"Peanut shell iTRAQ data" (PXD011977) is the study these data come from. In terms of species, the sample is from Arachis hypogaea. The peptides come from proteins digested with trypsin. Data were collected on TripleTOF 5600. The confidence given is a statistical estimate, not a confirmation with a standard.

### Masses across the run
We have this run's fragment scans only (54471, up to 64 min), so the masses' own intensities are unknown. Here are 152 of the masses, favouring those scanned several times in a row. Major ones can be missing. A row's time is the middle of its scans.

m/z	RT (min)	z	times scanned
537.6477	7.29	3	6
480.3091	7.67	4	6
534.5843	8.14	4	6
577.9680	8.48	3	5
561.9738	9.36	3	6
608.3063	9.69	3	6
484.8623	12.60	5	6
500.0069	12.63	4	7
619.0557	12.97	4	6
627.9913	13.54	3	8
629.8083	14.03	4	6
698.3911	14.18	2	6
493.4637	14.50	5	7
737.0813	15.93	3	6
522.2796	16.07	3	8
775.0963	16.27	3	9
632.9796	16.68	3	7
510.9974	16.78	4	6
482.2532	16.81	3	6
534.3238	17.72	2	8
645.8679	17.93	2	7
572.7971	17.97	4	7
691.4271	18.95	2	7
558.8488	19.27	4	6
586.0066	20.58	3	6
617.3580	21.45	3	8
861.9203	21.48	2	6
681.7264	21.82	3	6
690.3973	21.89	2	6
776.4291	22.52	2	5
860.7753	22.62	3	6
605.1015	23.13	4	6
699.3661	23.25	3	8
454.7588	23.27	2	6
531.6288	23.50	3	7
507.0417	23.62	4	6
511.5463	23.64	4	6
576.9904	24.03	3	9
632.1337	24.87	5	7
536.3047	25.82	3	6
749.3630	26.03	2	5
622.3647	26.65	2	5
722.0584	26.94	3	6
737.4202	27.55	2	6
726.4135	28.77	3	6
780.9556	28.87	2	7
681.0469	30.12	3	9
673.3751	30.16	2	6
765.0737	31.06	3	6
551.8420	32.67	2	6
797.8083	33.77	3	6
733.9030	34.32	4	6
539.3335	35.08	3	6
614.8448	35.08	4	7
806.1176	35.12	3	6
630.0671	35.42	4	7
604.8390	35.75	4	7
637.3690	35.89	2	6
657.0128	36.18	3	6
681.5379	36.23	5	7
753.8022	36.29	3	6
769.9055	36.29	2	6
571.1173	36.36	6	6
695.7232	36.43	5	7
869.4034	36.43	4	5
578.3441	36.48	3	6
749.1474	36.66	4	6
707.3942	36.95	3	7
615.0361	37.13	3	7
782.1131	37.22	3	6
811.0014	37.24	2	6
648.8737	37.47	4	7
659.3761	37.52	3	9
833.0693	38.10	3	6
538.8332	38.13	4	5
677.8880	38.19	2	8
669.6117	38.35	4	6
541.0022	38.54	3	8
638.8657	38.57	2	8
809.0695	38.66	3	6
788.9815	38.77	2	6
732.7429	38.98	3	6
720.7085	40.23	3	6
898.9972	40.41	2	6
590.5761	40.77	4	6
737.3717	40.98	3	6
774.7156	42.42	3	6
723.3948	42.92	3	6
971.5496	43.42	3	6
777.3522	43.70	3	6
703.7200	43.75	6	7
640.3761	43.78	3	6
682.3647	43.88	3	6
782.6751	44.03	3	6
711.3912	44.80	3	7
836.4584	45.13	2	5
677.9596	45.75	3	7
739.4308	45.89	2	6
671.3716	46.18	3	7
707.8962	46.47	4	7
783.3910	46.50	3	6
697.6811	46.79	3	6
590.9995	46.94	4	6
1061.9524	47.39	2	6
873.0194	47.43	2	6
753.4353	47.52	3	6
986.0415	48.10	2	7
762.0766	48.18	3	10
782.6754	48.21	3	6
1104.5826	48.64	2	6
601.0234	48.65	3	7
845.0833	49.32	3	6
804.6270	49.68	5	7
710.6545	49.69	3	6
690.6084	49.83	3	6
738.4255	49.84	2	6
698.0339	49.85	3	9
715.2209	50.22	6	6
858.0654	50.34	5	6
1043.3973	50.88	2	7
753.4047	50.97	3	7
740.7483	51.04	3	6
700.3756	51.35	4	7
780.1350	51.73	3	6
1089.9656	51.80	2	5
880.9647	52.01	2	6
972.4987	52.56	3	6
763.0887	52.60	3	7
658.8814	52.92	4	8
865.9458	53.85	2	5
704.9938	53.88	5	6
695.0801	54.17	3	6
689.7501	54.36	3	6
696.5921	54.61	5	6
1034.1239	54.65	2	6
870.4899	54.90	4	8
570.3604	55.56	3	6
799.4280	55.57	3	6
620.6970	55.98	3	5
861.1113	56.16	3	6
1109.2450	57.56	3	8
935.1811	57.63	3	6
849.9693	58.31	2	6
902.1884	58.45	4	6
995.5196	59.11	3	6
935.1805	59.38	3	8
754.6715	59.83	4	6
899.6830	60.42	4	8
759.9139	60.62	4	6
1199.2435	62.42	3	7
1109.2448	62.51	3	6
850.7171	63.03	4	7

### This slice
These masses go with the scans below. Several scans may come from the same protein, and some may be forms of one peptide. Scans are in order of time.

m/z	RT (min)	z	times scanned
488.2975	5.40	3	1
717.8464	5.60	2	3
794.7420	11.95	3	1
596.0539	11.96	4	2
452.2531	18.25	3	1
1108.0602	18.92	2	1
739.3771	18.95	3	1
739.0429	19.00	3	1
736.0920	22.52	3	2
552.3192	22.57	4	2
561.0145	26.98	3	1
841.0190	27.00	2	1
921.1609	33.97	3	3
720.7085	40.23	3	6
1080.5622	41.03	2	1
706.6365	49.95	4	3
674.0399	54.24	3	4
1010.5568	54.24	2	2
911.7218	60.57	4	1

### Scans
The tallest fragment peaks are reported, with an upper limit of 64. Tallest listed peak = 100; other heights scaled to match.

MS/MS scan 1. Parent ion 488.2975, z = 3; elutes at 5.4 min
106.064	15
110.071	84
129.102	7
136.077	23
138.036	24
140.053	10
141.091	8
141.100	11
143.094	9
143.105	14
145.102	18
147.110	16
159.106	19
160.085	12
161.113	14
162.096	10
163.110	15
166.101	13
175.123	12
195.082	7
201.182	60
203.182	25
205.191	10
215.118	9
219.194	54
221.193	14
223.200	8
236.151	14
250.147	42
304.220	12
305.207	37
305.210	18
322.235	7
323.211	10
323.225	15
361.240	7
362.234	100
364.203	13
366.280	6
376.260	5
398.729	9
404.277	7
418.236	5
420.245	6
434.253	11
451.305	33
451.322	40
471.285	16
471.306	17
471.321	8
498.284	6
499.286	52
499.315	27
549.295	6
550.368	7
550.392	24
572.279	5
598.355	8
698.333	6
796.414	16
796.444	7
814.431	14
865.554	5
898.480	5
Top candidate: [iTRAQ8plex]-GHVESVVK[iTRAQ8plex]
Estimated probability: 0.99
Could also be: none close
Fragment matches: [(362.234, "b1"), (110.071, "immonium H"), (499.286, "b2"), (250.147, "b2^2"), (451.322, "y1"), (550.392, "y2"), (305.210, "whole tag"), (471.306, "a2"), (796.414, "b5-18"), (814.431, "b5"), (364.203, "b4^2"), (598.355, "b3")]

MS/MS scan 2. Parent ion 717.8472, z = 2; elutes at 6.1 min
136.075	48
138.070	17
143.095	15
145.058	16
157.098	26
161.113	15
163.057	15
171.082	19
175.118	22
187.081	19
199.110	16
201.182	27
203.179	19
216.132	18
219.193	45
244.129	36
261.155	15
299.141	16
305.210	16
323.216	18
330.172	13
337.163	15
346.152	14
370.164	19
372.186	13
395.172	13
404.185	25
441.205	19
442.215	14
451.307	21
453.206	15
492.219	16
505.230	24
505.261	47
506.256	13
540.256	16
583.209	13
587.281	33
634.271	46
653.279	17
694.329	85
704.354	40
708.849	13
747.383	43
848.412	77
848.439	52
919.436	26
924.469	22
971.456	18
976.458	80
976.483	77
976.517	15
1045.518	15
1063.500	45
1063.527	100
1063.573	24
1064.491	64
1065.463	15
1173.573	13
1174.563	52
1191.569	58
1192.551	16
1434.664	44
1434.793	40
Top candidate: SGVQSGATLETGGDR
Estimated probability: 0.99
Could also be: none close
Fragment matches: [(976.458, "y10"), (848.412, "y8"), (1191.569, "y12"), (634.271, "y6"), (1063.500, "y11"), (244.129, "b3"), (587.281, "b7"), (919.436, "y9"), (404.185, "y4"), (505.230, "y5"), (175.118, "y1"), (441.205, "b5-18"), (216.132, "a3"), (708.849, "parent-18^2"), (372.186, "b4")]

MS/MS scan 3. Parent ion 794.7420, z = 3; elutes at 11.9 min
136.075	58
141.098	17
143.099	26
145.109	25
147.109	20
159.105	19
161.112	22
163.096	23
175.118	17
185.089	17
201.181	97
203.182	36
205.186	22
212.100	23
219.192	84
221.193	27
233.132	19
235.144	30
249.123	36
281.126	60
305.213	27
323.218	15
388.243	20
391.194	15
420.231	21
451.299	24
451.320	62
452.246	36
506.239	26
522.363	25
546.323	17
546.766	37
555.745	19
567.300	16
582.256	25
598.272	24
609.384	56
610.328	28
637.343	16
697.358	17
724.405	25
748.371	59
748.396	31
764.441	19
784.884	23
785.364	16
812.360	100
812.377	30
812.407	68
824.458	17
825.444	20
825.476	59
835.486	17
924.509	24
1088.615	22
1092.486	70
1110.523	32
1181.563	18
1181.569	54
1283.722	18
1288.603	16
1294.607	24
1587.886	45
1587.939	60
Top candidate: [iTRAQ8plex]-M[Oxidation]SASDPNSAIYVTDSAK[iTRAQ8plex] selected as M+1
Estimated probability: 0.99
Could also be: none close
Fragment matches: [(1092.486, "b8-18"), (451.320, "y1"), (825.476, "y5"), (136.075, "immonium Y"), (609.384, "y3"), (452.246, "b1"), (1110.523, "b8"), (812.377, "b5"), (610.328, "b3"), (305.213, "whole tag"), (724.405, "y4"), (522.363, "y2"), (1294.607, "b10"), (1181.563, "b9"), (546.323, "b3-64"), (697.358, "b4")]

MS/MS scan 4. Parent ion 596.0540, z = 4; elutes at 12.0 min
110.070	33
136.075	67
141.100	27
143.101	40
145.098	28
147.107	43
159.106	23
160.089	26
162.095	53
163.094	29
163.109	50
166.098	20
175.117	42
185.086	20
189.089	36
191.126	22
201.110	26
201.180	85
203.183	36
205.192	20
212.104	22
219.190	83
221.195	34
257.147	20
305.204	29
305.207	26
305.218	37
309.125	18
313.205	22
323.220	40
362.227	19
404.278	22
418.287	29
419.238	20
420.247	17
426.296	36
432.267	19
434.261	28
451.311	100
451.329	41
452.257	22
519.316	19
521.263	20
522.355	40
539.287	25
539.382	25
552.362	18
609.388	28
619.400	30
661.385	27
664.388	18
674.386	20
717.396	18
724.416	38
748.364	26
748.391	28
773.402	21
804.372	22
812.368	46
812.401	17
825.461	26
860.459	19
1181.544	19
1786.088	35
Top candidate: [iTRAQ8plex]-M[Oxidation]SASDPNSAIYVTDSAK[iTRAQ8plex]
Estimated probability: 0.99
Could also be: none close
Fragment matches: [(451.311, "y1"), (136.075, "immonium Y"), (812.368, "b5"), (522.355, "y2"), (724.416, "y4"), (609.388, "y3"), (825.461, "y5"), (539.287, "b2"), (452.257, "b1"), (521.263, "b2-18"), (1181.544, "b9")]

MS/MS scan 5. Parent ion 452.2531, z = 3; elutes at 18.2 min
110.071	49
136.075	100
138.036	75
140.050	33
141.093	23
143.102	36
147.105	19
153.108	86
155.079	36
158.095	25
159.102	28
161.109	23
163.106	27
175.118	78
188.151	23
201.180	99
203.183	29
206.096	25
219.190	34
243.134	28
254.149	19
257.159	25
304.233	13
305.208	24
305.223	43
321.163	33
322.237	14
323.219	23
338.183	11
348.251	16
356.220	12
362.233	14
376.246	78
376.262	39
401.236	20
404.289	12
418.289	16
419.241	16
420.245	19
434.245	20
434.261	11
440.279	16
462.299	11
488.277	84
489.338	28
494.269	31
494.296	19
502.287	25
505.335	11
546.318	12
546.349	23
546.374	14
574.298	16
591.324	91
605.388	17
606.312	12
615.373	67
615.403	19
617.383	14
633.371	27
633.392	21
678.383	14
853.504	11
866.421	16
Top candidate: [iTRAQ8plex]-ALGSMPGVYR
Estimated probability: 0.95
Could also be: none close
Fragment matches: [(136.075, "immonium Y"), (591.324, "y5"), (175.118, "y1"), (376.246, "b1"), (615.373, "b4-18"), (494.269, "y4"), (489.338, "b2"), (158.095, "y1-17"), (546.349, "b3"), (633.392, "b4"), (254.149, "int PGV"), (605.388, "a4"), (574.298, "y5-17"), (348.251, "a1"), (866.421, "y8"), (419.241, "y3-18"), (338.183, "y2")]

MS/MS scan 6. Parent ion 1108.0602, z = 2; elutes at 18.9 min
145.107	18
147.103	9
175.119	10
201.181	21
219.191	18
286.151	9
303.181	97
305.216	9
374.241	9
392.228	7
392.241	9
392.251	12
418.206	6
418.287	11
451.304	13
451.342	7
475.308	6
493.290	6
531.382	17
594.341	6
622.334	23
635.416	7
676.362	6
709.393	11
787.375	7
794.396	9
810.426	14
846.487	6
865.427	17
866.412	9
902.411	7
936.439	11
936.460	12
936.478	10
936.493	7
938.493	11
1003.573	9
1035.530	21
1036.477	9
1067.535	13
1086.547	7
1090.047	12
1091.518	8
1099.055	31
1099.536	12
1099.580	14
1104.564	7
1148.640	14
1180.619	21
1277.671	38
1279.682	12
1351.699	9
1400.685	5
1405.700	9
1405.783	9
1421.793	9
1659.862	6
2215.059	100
Top candidate: [iTRAQ8plex]-STESTQELVAANYVDQR
Estimated probability: 0.99
Could also be: none close
Fragment matches: [(303.181, "y2"), (1277.671, "y11"), (1099.055, "parent-18^2"), (622.334, "b3"), (1180.619, "b8"), (1035.530, "y9"), (865.427, "y7"), (810.426, "b5"), (1067.535, "b7"), (936.460, "y8"), (1279.682, "b9"), (1099.536, "parent-17^2"), (938.493, "b6"), (175.119, "y1"), (1405.700, "y12"), (305.216, "whole tag"), (286.151, "y2-17"), (392.241, "b1"), (794.396, "y6"), (594.341, "a3"), (418.206, "y3"), (493.290, "b2")]

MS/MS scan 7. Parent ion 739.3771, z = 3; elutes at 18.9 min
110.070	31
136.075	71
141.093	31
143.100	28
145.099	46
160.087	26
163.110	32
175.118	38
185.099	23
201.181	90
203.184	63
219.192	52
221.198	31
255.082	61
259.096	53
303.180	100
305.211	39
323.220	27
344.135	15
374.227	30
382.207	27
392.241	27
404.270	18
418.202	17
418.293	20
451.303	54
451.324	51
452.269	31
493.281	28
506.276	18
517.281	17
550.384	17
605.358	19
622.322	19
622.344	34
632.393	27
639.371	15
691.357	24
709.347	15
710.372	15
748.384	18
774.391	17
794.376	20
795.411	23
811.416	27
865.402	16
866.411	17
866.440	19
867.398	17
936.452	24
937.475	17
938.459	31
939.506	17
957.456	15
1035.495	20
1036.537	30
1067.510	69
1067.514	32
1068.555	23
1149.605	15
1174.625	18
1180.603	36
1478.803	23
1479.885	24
Top candidate: [iTRAQ8plex]-STESTQELVAANYVDQR selected as M+1
Estimated probability: 0.90
Could also be: none close
Fragment matches: [(303.180, "y2"), (136.075, "immonium Y"), (305.211, "whole tag"), (175.118, "y1"), (1180.603, "b8"), (622.344, "b3"), (1067.514, "b7"), (938.459, "b6"), (392.241, "b1"), (691.357, "b4-18"), (936.452, "y8"), (794.376, "y6"), (866.411, "y7 M+1"), (418.202, "y3"), (517.281, "y4"), (865.402, "y7")]

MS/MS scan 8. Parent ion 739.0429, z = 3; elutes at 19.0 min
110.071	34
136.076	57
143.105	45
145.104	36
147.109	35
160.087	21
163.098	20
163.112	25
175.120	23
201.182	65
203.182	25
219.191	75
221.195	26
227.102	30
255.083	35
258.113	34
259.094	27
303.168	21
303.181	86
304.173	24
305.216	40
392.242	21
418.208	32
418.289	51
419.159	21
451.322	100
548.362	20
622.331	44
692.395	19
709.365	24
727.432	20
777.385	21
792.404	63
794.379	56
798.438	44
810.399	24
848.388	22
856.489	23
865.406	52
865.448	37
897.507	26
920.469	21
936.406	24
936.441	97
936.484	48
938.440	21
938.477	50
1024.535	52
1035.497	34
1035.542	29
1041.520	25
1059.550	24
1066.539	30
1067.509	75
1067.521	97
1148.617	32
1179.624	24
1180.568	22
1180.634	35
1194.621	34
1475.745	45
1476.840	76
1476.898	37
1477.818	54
The same neutral mass as scan 6, at another charge and at about the same time. Shared peaks include scan 6's b6, b7, y1, y2, y3, y6, y8 and y9.
Top candidate: [iTRAQ8plex]-STESTQELVAANYVDQR
Estimated probability: 0.99
Could also be: none close
Fragment matches: [(1067.521, "b7"), (936.441, "y8"), (303.181, "y2"), (792.404, "b5-18"), (136.076, "immonium Y"), (794.379, "y6"), (865.406, "y7"), (938.477, "b6"), (622.331, "b3"), (305.216, "whole tag"), (418.208, "y3"), (1148.617, "y10"), (1035.542, "y9"), (810.399, "b5"), (709.365, "b4"), (175.120, "y1"), (848.388, "y7-17"), (392.242, "b1"), (920.469, "b6-18")]

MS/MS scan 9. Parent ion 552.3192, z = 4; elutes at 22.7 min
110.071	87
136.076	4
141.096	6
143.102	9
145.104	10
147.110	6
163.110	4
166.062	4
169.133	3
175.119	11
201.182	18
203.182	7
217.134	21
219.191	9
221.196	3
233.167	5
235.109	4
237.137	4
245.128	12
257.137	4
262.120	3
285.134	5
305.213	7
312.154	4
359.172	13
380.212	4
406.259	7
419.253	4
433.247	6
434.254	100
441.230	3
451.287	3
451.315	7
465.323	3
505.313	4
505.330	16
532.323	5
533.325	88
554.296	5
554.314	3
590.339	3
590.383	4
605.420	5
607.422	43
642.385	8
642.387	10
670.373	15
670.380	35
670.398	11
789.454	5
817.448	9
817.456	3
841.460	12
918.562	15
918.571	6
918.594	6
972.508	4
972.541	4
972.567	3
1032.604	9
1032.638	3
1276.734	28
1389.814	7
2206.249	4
Top candidate: [iTRAQ8plex]-EVHFLPFNPVDK[iTRAQ8plex]R
Estimated probability: 0.99
Could also be: none close
Fragment matches: [(434.254, "b1"), (533.325, "b2"), (110.071, "immonium H"), (607.422, "y2"), (670.380, "b3"), (1276.734, "y8"), (217.134, "int PF-28"), (505.330, "a2"), (359.172, "int PFN"), (245.128, "int PF"), (175.119, "y1"), (642.387, "a3"), (817.448, "b4"), (1032.604, "y6"), (406.259, "a1"), (305.213, "whole tag"), (1389.814, "y9"), (918.571, "y5"), (285.134, "int HF"), (789.454, "a4"), (2206.249, "parent"), (312.154, "int PVD"), (590.383, "y2-17"), (590.339, "y7^2"), (262.120, "int FN")]

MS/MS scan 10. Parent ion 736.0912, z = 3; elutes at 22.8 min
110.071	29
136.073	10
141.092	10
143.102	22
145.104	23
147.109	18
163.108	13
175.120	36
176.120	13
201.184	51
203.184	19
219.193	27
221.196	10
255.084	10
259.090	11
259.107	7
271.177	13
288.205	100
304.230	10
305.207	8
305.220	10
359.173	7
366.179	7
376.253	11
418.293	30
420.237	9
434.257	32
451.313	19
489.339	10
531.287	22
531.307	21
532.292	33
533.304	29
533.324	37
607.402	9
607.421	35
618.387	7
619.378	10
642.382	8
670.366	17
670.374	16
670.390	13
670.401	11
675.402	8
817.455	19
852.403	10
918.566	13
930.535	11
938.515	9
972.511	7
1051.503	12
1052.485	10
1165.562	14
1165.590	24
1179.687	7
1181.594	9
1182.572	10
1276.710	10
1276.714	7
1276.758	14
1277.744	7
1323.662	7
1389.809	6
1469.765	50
Same neutral mass as scan 9, at another charge and at about the same time. Recurring here: scan 9's b2, b3, b4, y1, y2, y5, y8 and y9.
Top candidate: [iTRAQ8plex]-EVHFLPFNPVDK[iTRAQ8plex]R
Estimated probability: 0.99
Could also be: none close
Fragment matches: [(533.324, "b2"), (175.120, "y1"), (607.421, "y2"), (434.257, "b1"), (110.071, "immonium H"), (817.455, "b4"), (670.390, "b3"), (918.566, "y5"), (930.535, "b5"), (642.382, "a3"), (359.173, "int PFN"), (1179.687, "y7"), (1276.714, "y8"), (1389.809, "y9")]

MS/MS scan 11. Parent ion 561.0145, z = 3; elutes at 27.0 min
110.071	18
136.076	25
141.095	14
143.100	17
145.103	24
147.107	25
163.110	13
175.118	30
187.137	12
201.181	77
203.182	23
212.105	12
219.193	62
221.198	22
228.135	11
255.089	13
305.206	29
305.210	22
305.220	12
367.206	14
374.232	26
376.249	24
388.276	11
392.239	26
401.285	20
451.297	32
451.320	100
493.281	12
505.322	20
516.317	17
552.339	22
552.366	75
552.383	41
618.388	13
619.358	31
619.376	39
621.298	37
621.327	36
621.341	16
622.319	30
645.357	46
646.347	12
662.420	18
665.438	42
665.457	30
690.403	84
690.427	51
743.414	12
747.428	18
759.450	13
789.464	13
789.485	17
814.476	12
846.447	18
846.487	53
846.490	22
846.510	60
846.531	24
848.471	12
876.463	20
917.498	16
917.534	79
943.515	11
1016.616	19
Top candidate: [iTRAQ8plex]-SLGGAVGAVLTK[iTRAQ8plex]
Estimated probability: 0.90
Could also be: none close
Fragment matches: [(451.320, "y1"), (690.403, "b5"), (917.534, "b8"), (552.366, "y2"), (619.376, "b4"), (665.457, "y3"), (392.239, "b1"), (846.490, "b7"), (305.210, "whole tag"), (505.322, "b2"), (1016.616, "b9"), (789.485, "b6"), (228.135, "int LGG")]

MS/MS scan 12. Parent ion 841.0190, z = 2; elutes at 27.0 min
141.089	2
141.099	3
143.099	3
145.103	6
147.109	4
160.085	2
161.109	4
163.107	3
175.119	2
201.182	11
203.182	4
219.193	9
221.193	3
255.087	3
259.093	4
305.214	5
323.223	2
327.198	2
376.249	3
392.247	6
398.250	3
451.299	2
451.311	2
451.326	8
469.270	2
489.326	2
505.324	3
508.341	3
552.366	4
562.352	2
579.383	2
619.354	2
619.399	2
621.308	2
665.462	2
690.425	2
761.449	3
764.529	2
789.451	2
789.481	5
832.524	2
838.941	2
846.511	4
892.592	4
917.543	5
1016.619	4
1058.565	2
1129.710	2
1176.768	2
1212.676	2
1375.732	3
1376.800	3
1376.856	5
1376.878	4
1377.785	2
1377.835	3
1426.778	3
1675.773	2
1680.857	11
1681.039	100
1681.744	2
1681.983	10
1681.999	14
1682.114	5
The same neutral mass as scan 11, in a different charge state and at about the same time. Recurring here: that scan's b1, b2, b6, b8, b9, y1, y2 and y3.
Top candidate: [iTRAQ8plex]-SLGGAVGAVLTK[iTRAQ8plex]
Estimated probability: 0.90
Could also be: none close
Fragment matches: [(392.247, "b1"), (305.214, "whole tag"), (789.481, "b6"), (917.543, "b8"), (552.366, "y2"), (846.511, "b7"), (892.592, "y6"), (1016.619, "b9"), (505.324, "b2"), (665.462, "y3"), (764.529, "y4"), (562.352, "b3"), (451.311, "y1"), (690.425, "b5"), (1129.710, "b10"), (832.524, "parent-17^2")]

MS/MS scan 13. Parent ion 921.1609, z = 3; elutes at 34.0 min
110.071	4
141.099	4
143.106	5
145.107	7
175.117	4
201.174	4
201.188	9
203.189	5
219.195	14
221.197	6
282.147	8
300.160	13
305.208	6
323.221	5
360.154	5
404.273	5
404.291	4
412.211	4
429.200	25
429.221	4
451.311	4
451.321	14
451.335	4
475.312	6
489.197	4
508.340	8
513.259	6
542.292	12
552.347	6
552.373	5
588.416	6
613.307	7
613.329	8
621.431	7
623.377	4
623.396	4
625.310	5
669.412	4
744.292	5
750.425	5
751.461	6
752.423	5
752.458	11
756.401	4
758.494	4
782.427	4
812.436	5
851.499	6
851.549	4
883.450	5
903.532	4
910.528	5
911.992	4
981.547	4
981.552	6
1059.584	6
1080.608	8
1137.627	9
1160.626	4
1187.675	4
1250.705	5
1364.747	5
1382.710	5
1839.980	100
Top candidate: [iTRAQ8plex]-VTYNQAVGIFGFTGEDHIGK[iTRAQ8plex]
Estimated probability: 0.99
Could also be: none close
Fragment matches: [(451.321, "y1"), (1137.627, "b8"), (1080.608, "b7"), (508.340, "y2"), (621.431, "y3"), (1059.584, "y7"), (1364.747, "y10"), (1250.705, "b9"), (404.291, "b1"), (782.427, "b4"), (756.401, "y11^2"), (758.494, "y4"), (981.547, "b6"), (1160.626, "y8"), (110.071, "immonium H")]

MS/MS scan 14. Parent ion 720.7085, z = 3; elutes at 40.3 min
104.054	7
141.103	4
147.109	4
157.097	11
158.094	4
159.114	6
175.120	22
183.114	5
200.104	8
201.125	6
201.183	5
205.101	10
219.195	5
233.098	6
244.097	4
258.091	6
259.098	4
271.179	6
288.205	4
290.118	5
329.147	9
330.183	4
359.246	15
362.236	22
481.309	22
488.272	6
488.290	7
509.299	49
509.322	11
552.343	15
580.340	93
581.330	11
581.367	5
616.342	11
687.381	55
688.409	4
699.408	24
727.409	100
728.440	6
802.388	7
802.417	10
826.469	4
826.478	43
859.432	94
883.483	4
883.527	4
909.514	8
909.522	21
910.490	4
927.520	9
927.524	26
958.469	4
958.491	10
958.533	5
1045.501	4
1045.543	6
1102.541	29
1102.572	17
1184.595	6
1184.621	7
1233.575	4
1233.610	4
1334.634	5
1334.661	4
Top candidate: [iTRAQ8plex]-GFAFVTMGSVGDAQEAIR
Estimated probability: 0.99
Could also be: none close
Fragment matches: [(727.409, "b4"), (859.432, "y8"), (580.340, "b3"), (687.381, "y6"), (509.299, "b2"), (826.478, "b5"), (1102.541, "y11"), (927.524, "b6"), (362.236, "b1"), (481.309, "a2"), (175.120, "y1"), (359.246, "y3"), (552.343, "a3"), (616.342, "y5"), (157.097, "int VG"), (958.491, "y9"), (802.417, "y7"), (329.147, "int AQE"), (909.514, "b6-18"), (200.104, "int AQ"), (488.290, "y4"), (104.054, "immonium M"), (1184.595, "b9-18"), (271.179, "y2-17"), (1045.543, "y10"), (201.125, "int VT"), (183.114, "int VT-18"), (1334.634, "y13"), (290.118, "int TMG"), (288.205, "y2"), (1233.575, "y12"), (158.094, "y1-17")]

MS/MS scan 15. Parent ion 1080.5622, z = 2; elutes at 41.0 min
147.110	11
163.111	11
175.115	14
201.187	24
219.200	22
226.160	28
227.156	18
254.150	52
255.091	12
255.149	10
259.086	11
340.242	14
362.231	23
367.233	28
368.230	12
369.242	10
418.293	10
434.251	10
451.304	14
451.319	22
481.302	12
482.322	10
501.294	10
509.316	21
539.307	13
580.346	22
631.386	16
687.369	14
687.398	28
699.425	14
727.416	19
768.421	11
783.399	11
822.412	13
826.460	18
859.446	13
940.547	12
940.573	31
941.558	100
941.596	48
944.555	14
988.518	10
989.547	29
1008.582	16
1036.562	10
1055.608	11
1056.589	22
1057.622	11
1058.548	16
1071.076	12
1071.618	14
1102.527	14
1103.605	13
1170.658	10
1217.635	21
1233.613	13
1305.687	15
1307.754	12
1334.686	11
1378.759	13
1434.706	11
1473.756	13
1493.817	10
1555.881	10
Same neutral mass as scan 14, in a different charge state. Recurring here: that scan's b1, b3, b4, b5, y1, y6 and y11.
Top candidate: [iTRAQ8plex]-GFAFVTMGSVGDAQEAIR
Estimated probability: 0.90
Could also be: none close
Fragment matches: [(362.231, "b1"), (580.346, "b3"), (727.416, "b4"), (826.460, "b5"), (1058.548, "b7"), (175.115, "y1"), (687.369, "y6"), (1102.527, "y11"), (1233.613, "y12"), (1473.756, "b12"), (481.302, "a2")]

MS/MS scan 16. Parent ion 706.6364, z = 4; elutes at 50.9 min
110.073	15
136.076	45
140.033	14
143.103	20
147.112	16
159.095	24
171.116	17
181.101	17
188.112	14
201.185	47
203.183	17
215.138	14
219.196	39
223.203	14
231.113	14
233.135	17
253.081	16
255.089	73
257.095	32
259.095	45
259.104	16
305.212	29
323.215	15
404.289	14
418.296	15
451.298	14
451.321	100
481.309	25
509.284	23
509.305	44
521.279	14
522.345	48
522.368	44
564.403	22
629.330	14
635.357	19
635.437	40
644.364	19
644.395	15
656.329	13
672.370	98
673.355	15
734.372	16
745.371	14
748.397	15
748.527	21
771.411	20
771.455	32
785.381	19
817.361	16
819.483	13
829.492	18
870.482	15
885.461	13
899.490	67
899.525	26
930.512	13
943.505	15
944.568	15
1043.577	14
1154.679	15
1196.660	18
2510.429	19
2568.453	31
Top candidate: [iTRAQ8plex]-GFYVQPTVFSNVEDGMLIAK[iTRAQ8plex]
Estimated probability: 0.90
Could also be: none close
Fragment matches: [(451.321, "y1"), (672.370, "b3"), (899.490, "b5"), (522.345, "y2"), (136.076, "immonium Y"), (509.305, "b2"), (635.437, "y3"), (305.212, "whole tag"), (481.309, "a2"), (748.527, "y4"), (644.364, "a3"), (1196.660, "b8")]

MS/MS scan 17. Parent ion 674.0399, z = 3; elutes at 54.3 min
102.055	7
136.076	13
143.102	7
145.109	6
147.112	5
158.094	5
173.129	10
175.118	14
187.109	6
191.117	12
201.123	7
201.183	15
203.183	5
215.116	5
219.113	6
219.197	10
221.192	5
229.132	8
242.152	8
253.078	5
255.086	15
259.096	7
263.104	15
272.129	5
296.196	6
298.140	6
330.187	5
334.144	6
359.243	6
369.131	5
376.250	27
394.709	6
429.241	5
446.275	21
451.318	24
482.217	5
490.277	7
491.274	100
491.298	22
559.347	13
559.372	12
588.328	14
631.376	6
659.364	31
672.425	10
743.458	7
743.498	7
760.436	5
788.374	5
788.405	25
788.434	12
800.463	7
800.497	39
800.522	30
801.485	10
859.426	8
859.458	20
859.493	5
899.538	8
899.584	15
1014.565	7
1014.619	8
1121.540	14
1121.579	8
Top candidate: [iTRAQ8plex]-ADPAEAFDVGAILSIAR
Estimated probability: 0.99
Could also be: none close
Fragment matches: [(491.274, "b2"), (800.497, "y8"), (659.364, "b4"), (376.250, "b1"), (788.405, "b5"), (446.275, "y4"), (859.458, "b6"), (899.584, "y9"), (263.104, "int FD"), (175.118, "y1"), (1121.540, "b8"), (588.328, "b3"), (559.347, "y5"), (191.117, "int AF-28"), (173.129, "int LS-28"), (229.132, "y2-17"), (201.123, "int LS"), (102.055, "immonium E"), (298.140, "int PAE"), (359.243, "y3"), (219.113, "int AF"), (158.094, "y1-17"), (429.241, "y4-17")]

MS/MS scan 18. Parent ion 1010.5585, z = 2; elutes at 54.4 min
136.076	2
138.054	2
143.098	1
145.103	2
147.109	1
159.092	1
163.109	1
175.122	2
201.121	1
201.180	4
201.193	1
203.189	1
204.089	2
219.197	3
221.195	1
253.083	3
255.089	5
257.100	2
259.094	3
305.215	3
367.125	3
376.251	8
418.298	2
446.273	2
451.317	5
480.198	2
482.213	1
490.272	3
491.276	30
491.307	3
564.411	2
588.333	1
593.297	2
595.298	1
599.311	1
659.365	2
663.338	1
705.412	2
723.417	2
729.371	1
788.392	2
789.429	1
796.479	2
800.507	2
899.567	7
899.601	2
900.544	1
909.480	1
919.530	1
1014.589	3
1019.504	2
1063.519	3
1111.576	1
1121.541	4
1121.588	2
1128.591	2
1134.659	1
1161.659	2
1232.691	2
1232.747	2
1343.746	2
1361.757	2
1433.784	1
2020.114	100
The same neutral mass as scan 17, in a different charge state and at about the same time. Shared peaks include that scan's b2, b3, b4, b8, y1, y4, y8 and y9.
Top candidate: [iTRAQ8plex]-ADPAEAFDVGAILSIAR
Estimated probability: 0.99
Could also be: none close
Fragment matches: [(2020.114, "parent"), (491.276, "b2"), (376.251, "b1"), (899.567, "y9"), (1121.541, "b8"), (1014.589, "y10"), (305.215, "whole tag"), (1361.757, "y13"), (1232.691, "y12"), (175.122, "y1"), (800.507, "y8"), (446.273, "y4"), (1343.746, "y13-18"), (1161.659, "y11"), (659.365, "b4"), (588.333, "b3")]

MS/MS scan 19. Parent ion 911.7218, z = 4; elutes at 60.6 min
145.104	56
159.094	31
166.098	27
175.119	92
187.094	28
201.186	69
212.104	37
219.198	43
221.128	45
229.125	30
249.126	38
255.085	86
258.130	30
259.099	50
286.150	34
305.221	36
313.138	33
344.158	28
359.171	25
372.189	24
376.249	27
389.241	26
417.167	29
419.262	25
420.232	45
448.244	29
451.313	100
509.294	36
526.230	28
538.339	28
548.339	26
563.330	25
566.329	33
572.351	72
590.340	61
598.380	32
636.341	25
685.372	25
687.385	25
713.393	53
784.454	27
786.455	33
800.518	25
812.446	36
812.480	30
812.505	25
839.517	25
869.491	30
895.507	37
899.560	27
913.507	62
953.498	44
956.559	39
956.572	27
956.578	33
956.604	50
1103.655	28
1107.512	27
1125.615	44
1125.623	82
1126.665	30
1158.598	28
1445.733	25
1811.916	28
Top candidate: [iTRAQ8plex]-GFGFVTFQTAEDVEAALNAMN[Deamidated]GVEIEGRPLR
Estimated probability: 0.50
Could also be: [iTRAQ8plex]-GFGFVTFQTAEDVEAALNAMNGVEIEGRPLR selected as M+1 - 0.35
Fragment matches under the best match: [(175.119, "y1"), (1125.623, "y10"), (913.507, "b6"), (713.393, "b4"), (895.507, "b6-18"), (509.294, "b2"), (812.446, "b5"), (566.329, "b3"), (598.380, "y5"), (1811.916, "y17"), (538.339, "a3"), (563.330, "y10^2")]

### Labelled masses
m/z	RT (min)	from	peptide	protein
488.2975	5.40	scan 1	[iTRAQ8plex]-GHVESVVK[iTRAQ8plex]	Plasma membrane ATPase (A0A444YUK8)
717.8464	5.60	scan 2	SGVQSGATLETGGDR	aldehyde dehydrogenase (NAD(+)) (A0A444ZVP7)
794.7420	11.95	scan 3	[iTRAQ8plex]-M[Oxidation]SASDPNSAIYVTDSAK[iTRAQ8plex] selected as M+1	Tryptophan--tRNA ligase, cytoplasmic (A0A444XDK3)
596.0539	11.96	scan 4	[iTRAQ8plex]-M[Oxidation]SASDPNSAIYVTDSAK[iTRAQ8plex]	Tryptophan--tRNA ligase, cytoplasmic (A0A444XDK3)
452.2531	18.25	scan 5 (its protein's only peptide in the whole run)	[iTRAQ8plex]-ALGSMPGVYR	Sucrose-phosphate synthase (A0A445EMT6) (rests on one peptide)
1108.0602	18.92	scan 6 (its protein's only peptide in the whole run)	[iTRAQ8plex]-STESTQELVAANYVDQR	GPI transamidase component PIG-T (A0A445BMY2) (rests on one peptide)
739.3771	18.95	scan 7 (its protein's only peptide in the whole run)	[iTRAQ8plex]-STESTQELVAANYVDQR selected as M+1	GPI transamidase component PIG-T (A0A445BMY2) (rests on one peptide)
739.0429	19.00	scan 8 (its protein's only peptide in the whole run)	[iTRAQ8plex]-STESTQELVAANYVDQR	GPI transamidase component PIG-T (A0A445BMY2) (rests on one peptide)
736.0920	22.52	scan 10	[iTRAQ8plex]-EVHFLPFNPVDK[iTRAQ8plex]R	Plasma membrane ATPase (A0A444YUK8)
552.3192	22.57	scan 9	[iTRAQ8plex]-EVHFLPFNPVDK[iTRAQ8plex]R	Plasma membrane ATPase (A0A444YUK8)
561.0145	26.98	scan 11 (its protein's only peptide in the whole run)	[iTRAQ8plex]-SLGGAVGAVLTK[iTRAQ8plex]	Peptidase S9 prolyl oligopeptidase catalytic domain-containing protein (A0A444WNL5) (rests on one peptide)
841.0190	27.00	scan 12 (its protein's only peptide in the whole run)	[iTRAQ8plex]-SLGGAVGAVLTK[iTRAQ8plex]	Peptidase S9 prolyl oligopeptidase catalytic domain-containing protein (A0A444WNL5) (rests on one peptide)
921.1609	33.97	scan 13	[iTRAQ8plex]-VTYNQAVGIFGFTGEDHIGK[iTRAQ8plex]	Tryptophan--tRNA ligase, cytoplasmic (A0A444XDK3)
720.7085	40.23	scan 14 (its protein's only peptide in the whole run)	[iTRAQ8plex]-GFAFVTMGSVGDAQEAIR	RRM domain-containing protein (A0A444X8Y8) (rests on one peptide)
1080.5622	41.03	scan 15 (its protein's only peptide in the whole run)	[iTRAQ8plex]-GFAFVTMGSVGDAQEAIR	RRM domain-containing protein (A0A444X8Y8) (rests on one peptide)
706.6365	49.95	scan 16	[iTRAQ8plex]-GFYVQPTVFSNVEDGMLIAK[iTRAQ8plex]	aldehyde dehydrogenase (NAD(+)) (A0A444ZVP7)
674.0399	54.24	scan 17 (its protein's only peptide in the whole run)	[iTRAQ8plex]-ADPAEAFDVGAILSIAR	Vacuolar protein 14 C-terminal Fig4-binding domain-containing protein (A0A444ZUB6) (rests on one peptide)
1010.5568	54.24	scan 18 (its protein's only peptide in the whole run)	[iTRAQ8plex]-ADPAEAFDVGAILSIAR	Vacuolar protein 14 C-terminal Fig4-binding domain-containing protein (A0A444ZUB6) (rests on one peptide)
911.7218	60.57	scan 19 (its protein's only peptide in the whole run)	[iTRAQ8plex]-GFGFVTFQTAEDVEAALNAMN[Deamidated]GVEIEGRPLR (modification uncertain)	RRM domain-containing protein (A0A444X8Y8) (rests on one peptide)

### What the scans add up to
- Scans 1, 9 and 10: 2 peptides of Plasma membrane ATPase (Ahy_B06g085453, A0A444YUK8). These scans cover residues 396-408 and 929-936 of its 951 residues.
- Scans 2 and 16: 2 peptides of aldehyde dehydrogenase (NAD(+)) (Ahy_B03g062736, A0A444ZVP7). These scans cover residues 422-436 and 441-460 of its 564 residues.
- Scans 3, 4 and 13: 2 peptides of Tryptophan--tRNA ligase, cytoplasmic (Ahy_B09g095196, A0A444XDK3). These scans cover residues 199-218 and 291-307 of its 432 residues.
- Scans 14, 15 and 19: 2 peptides of RRM domain-containing protein (Ahy_B10g105838, A0A444X8Y8). These scans cover residues 148-165 and 251-281 of its 309 residues.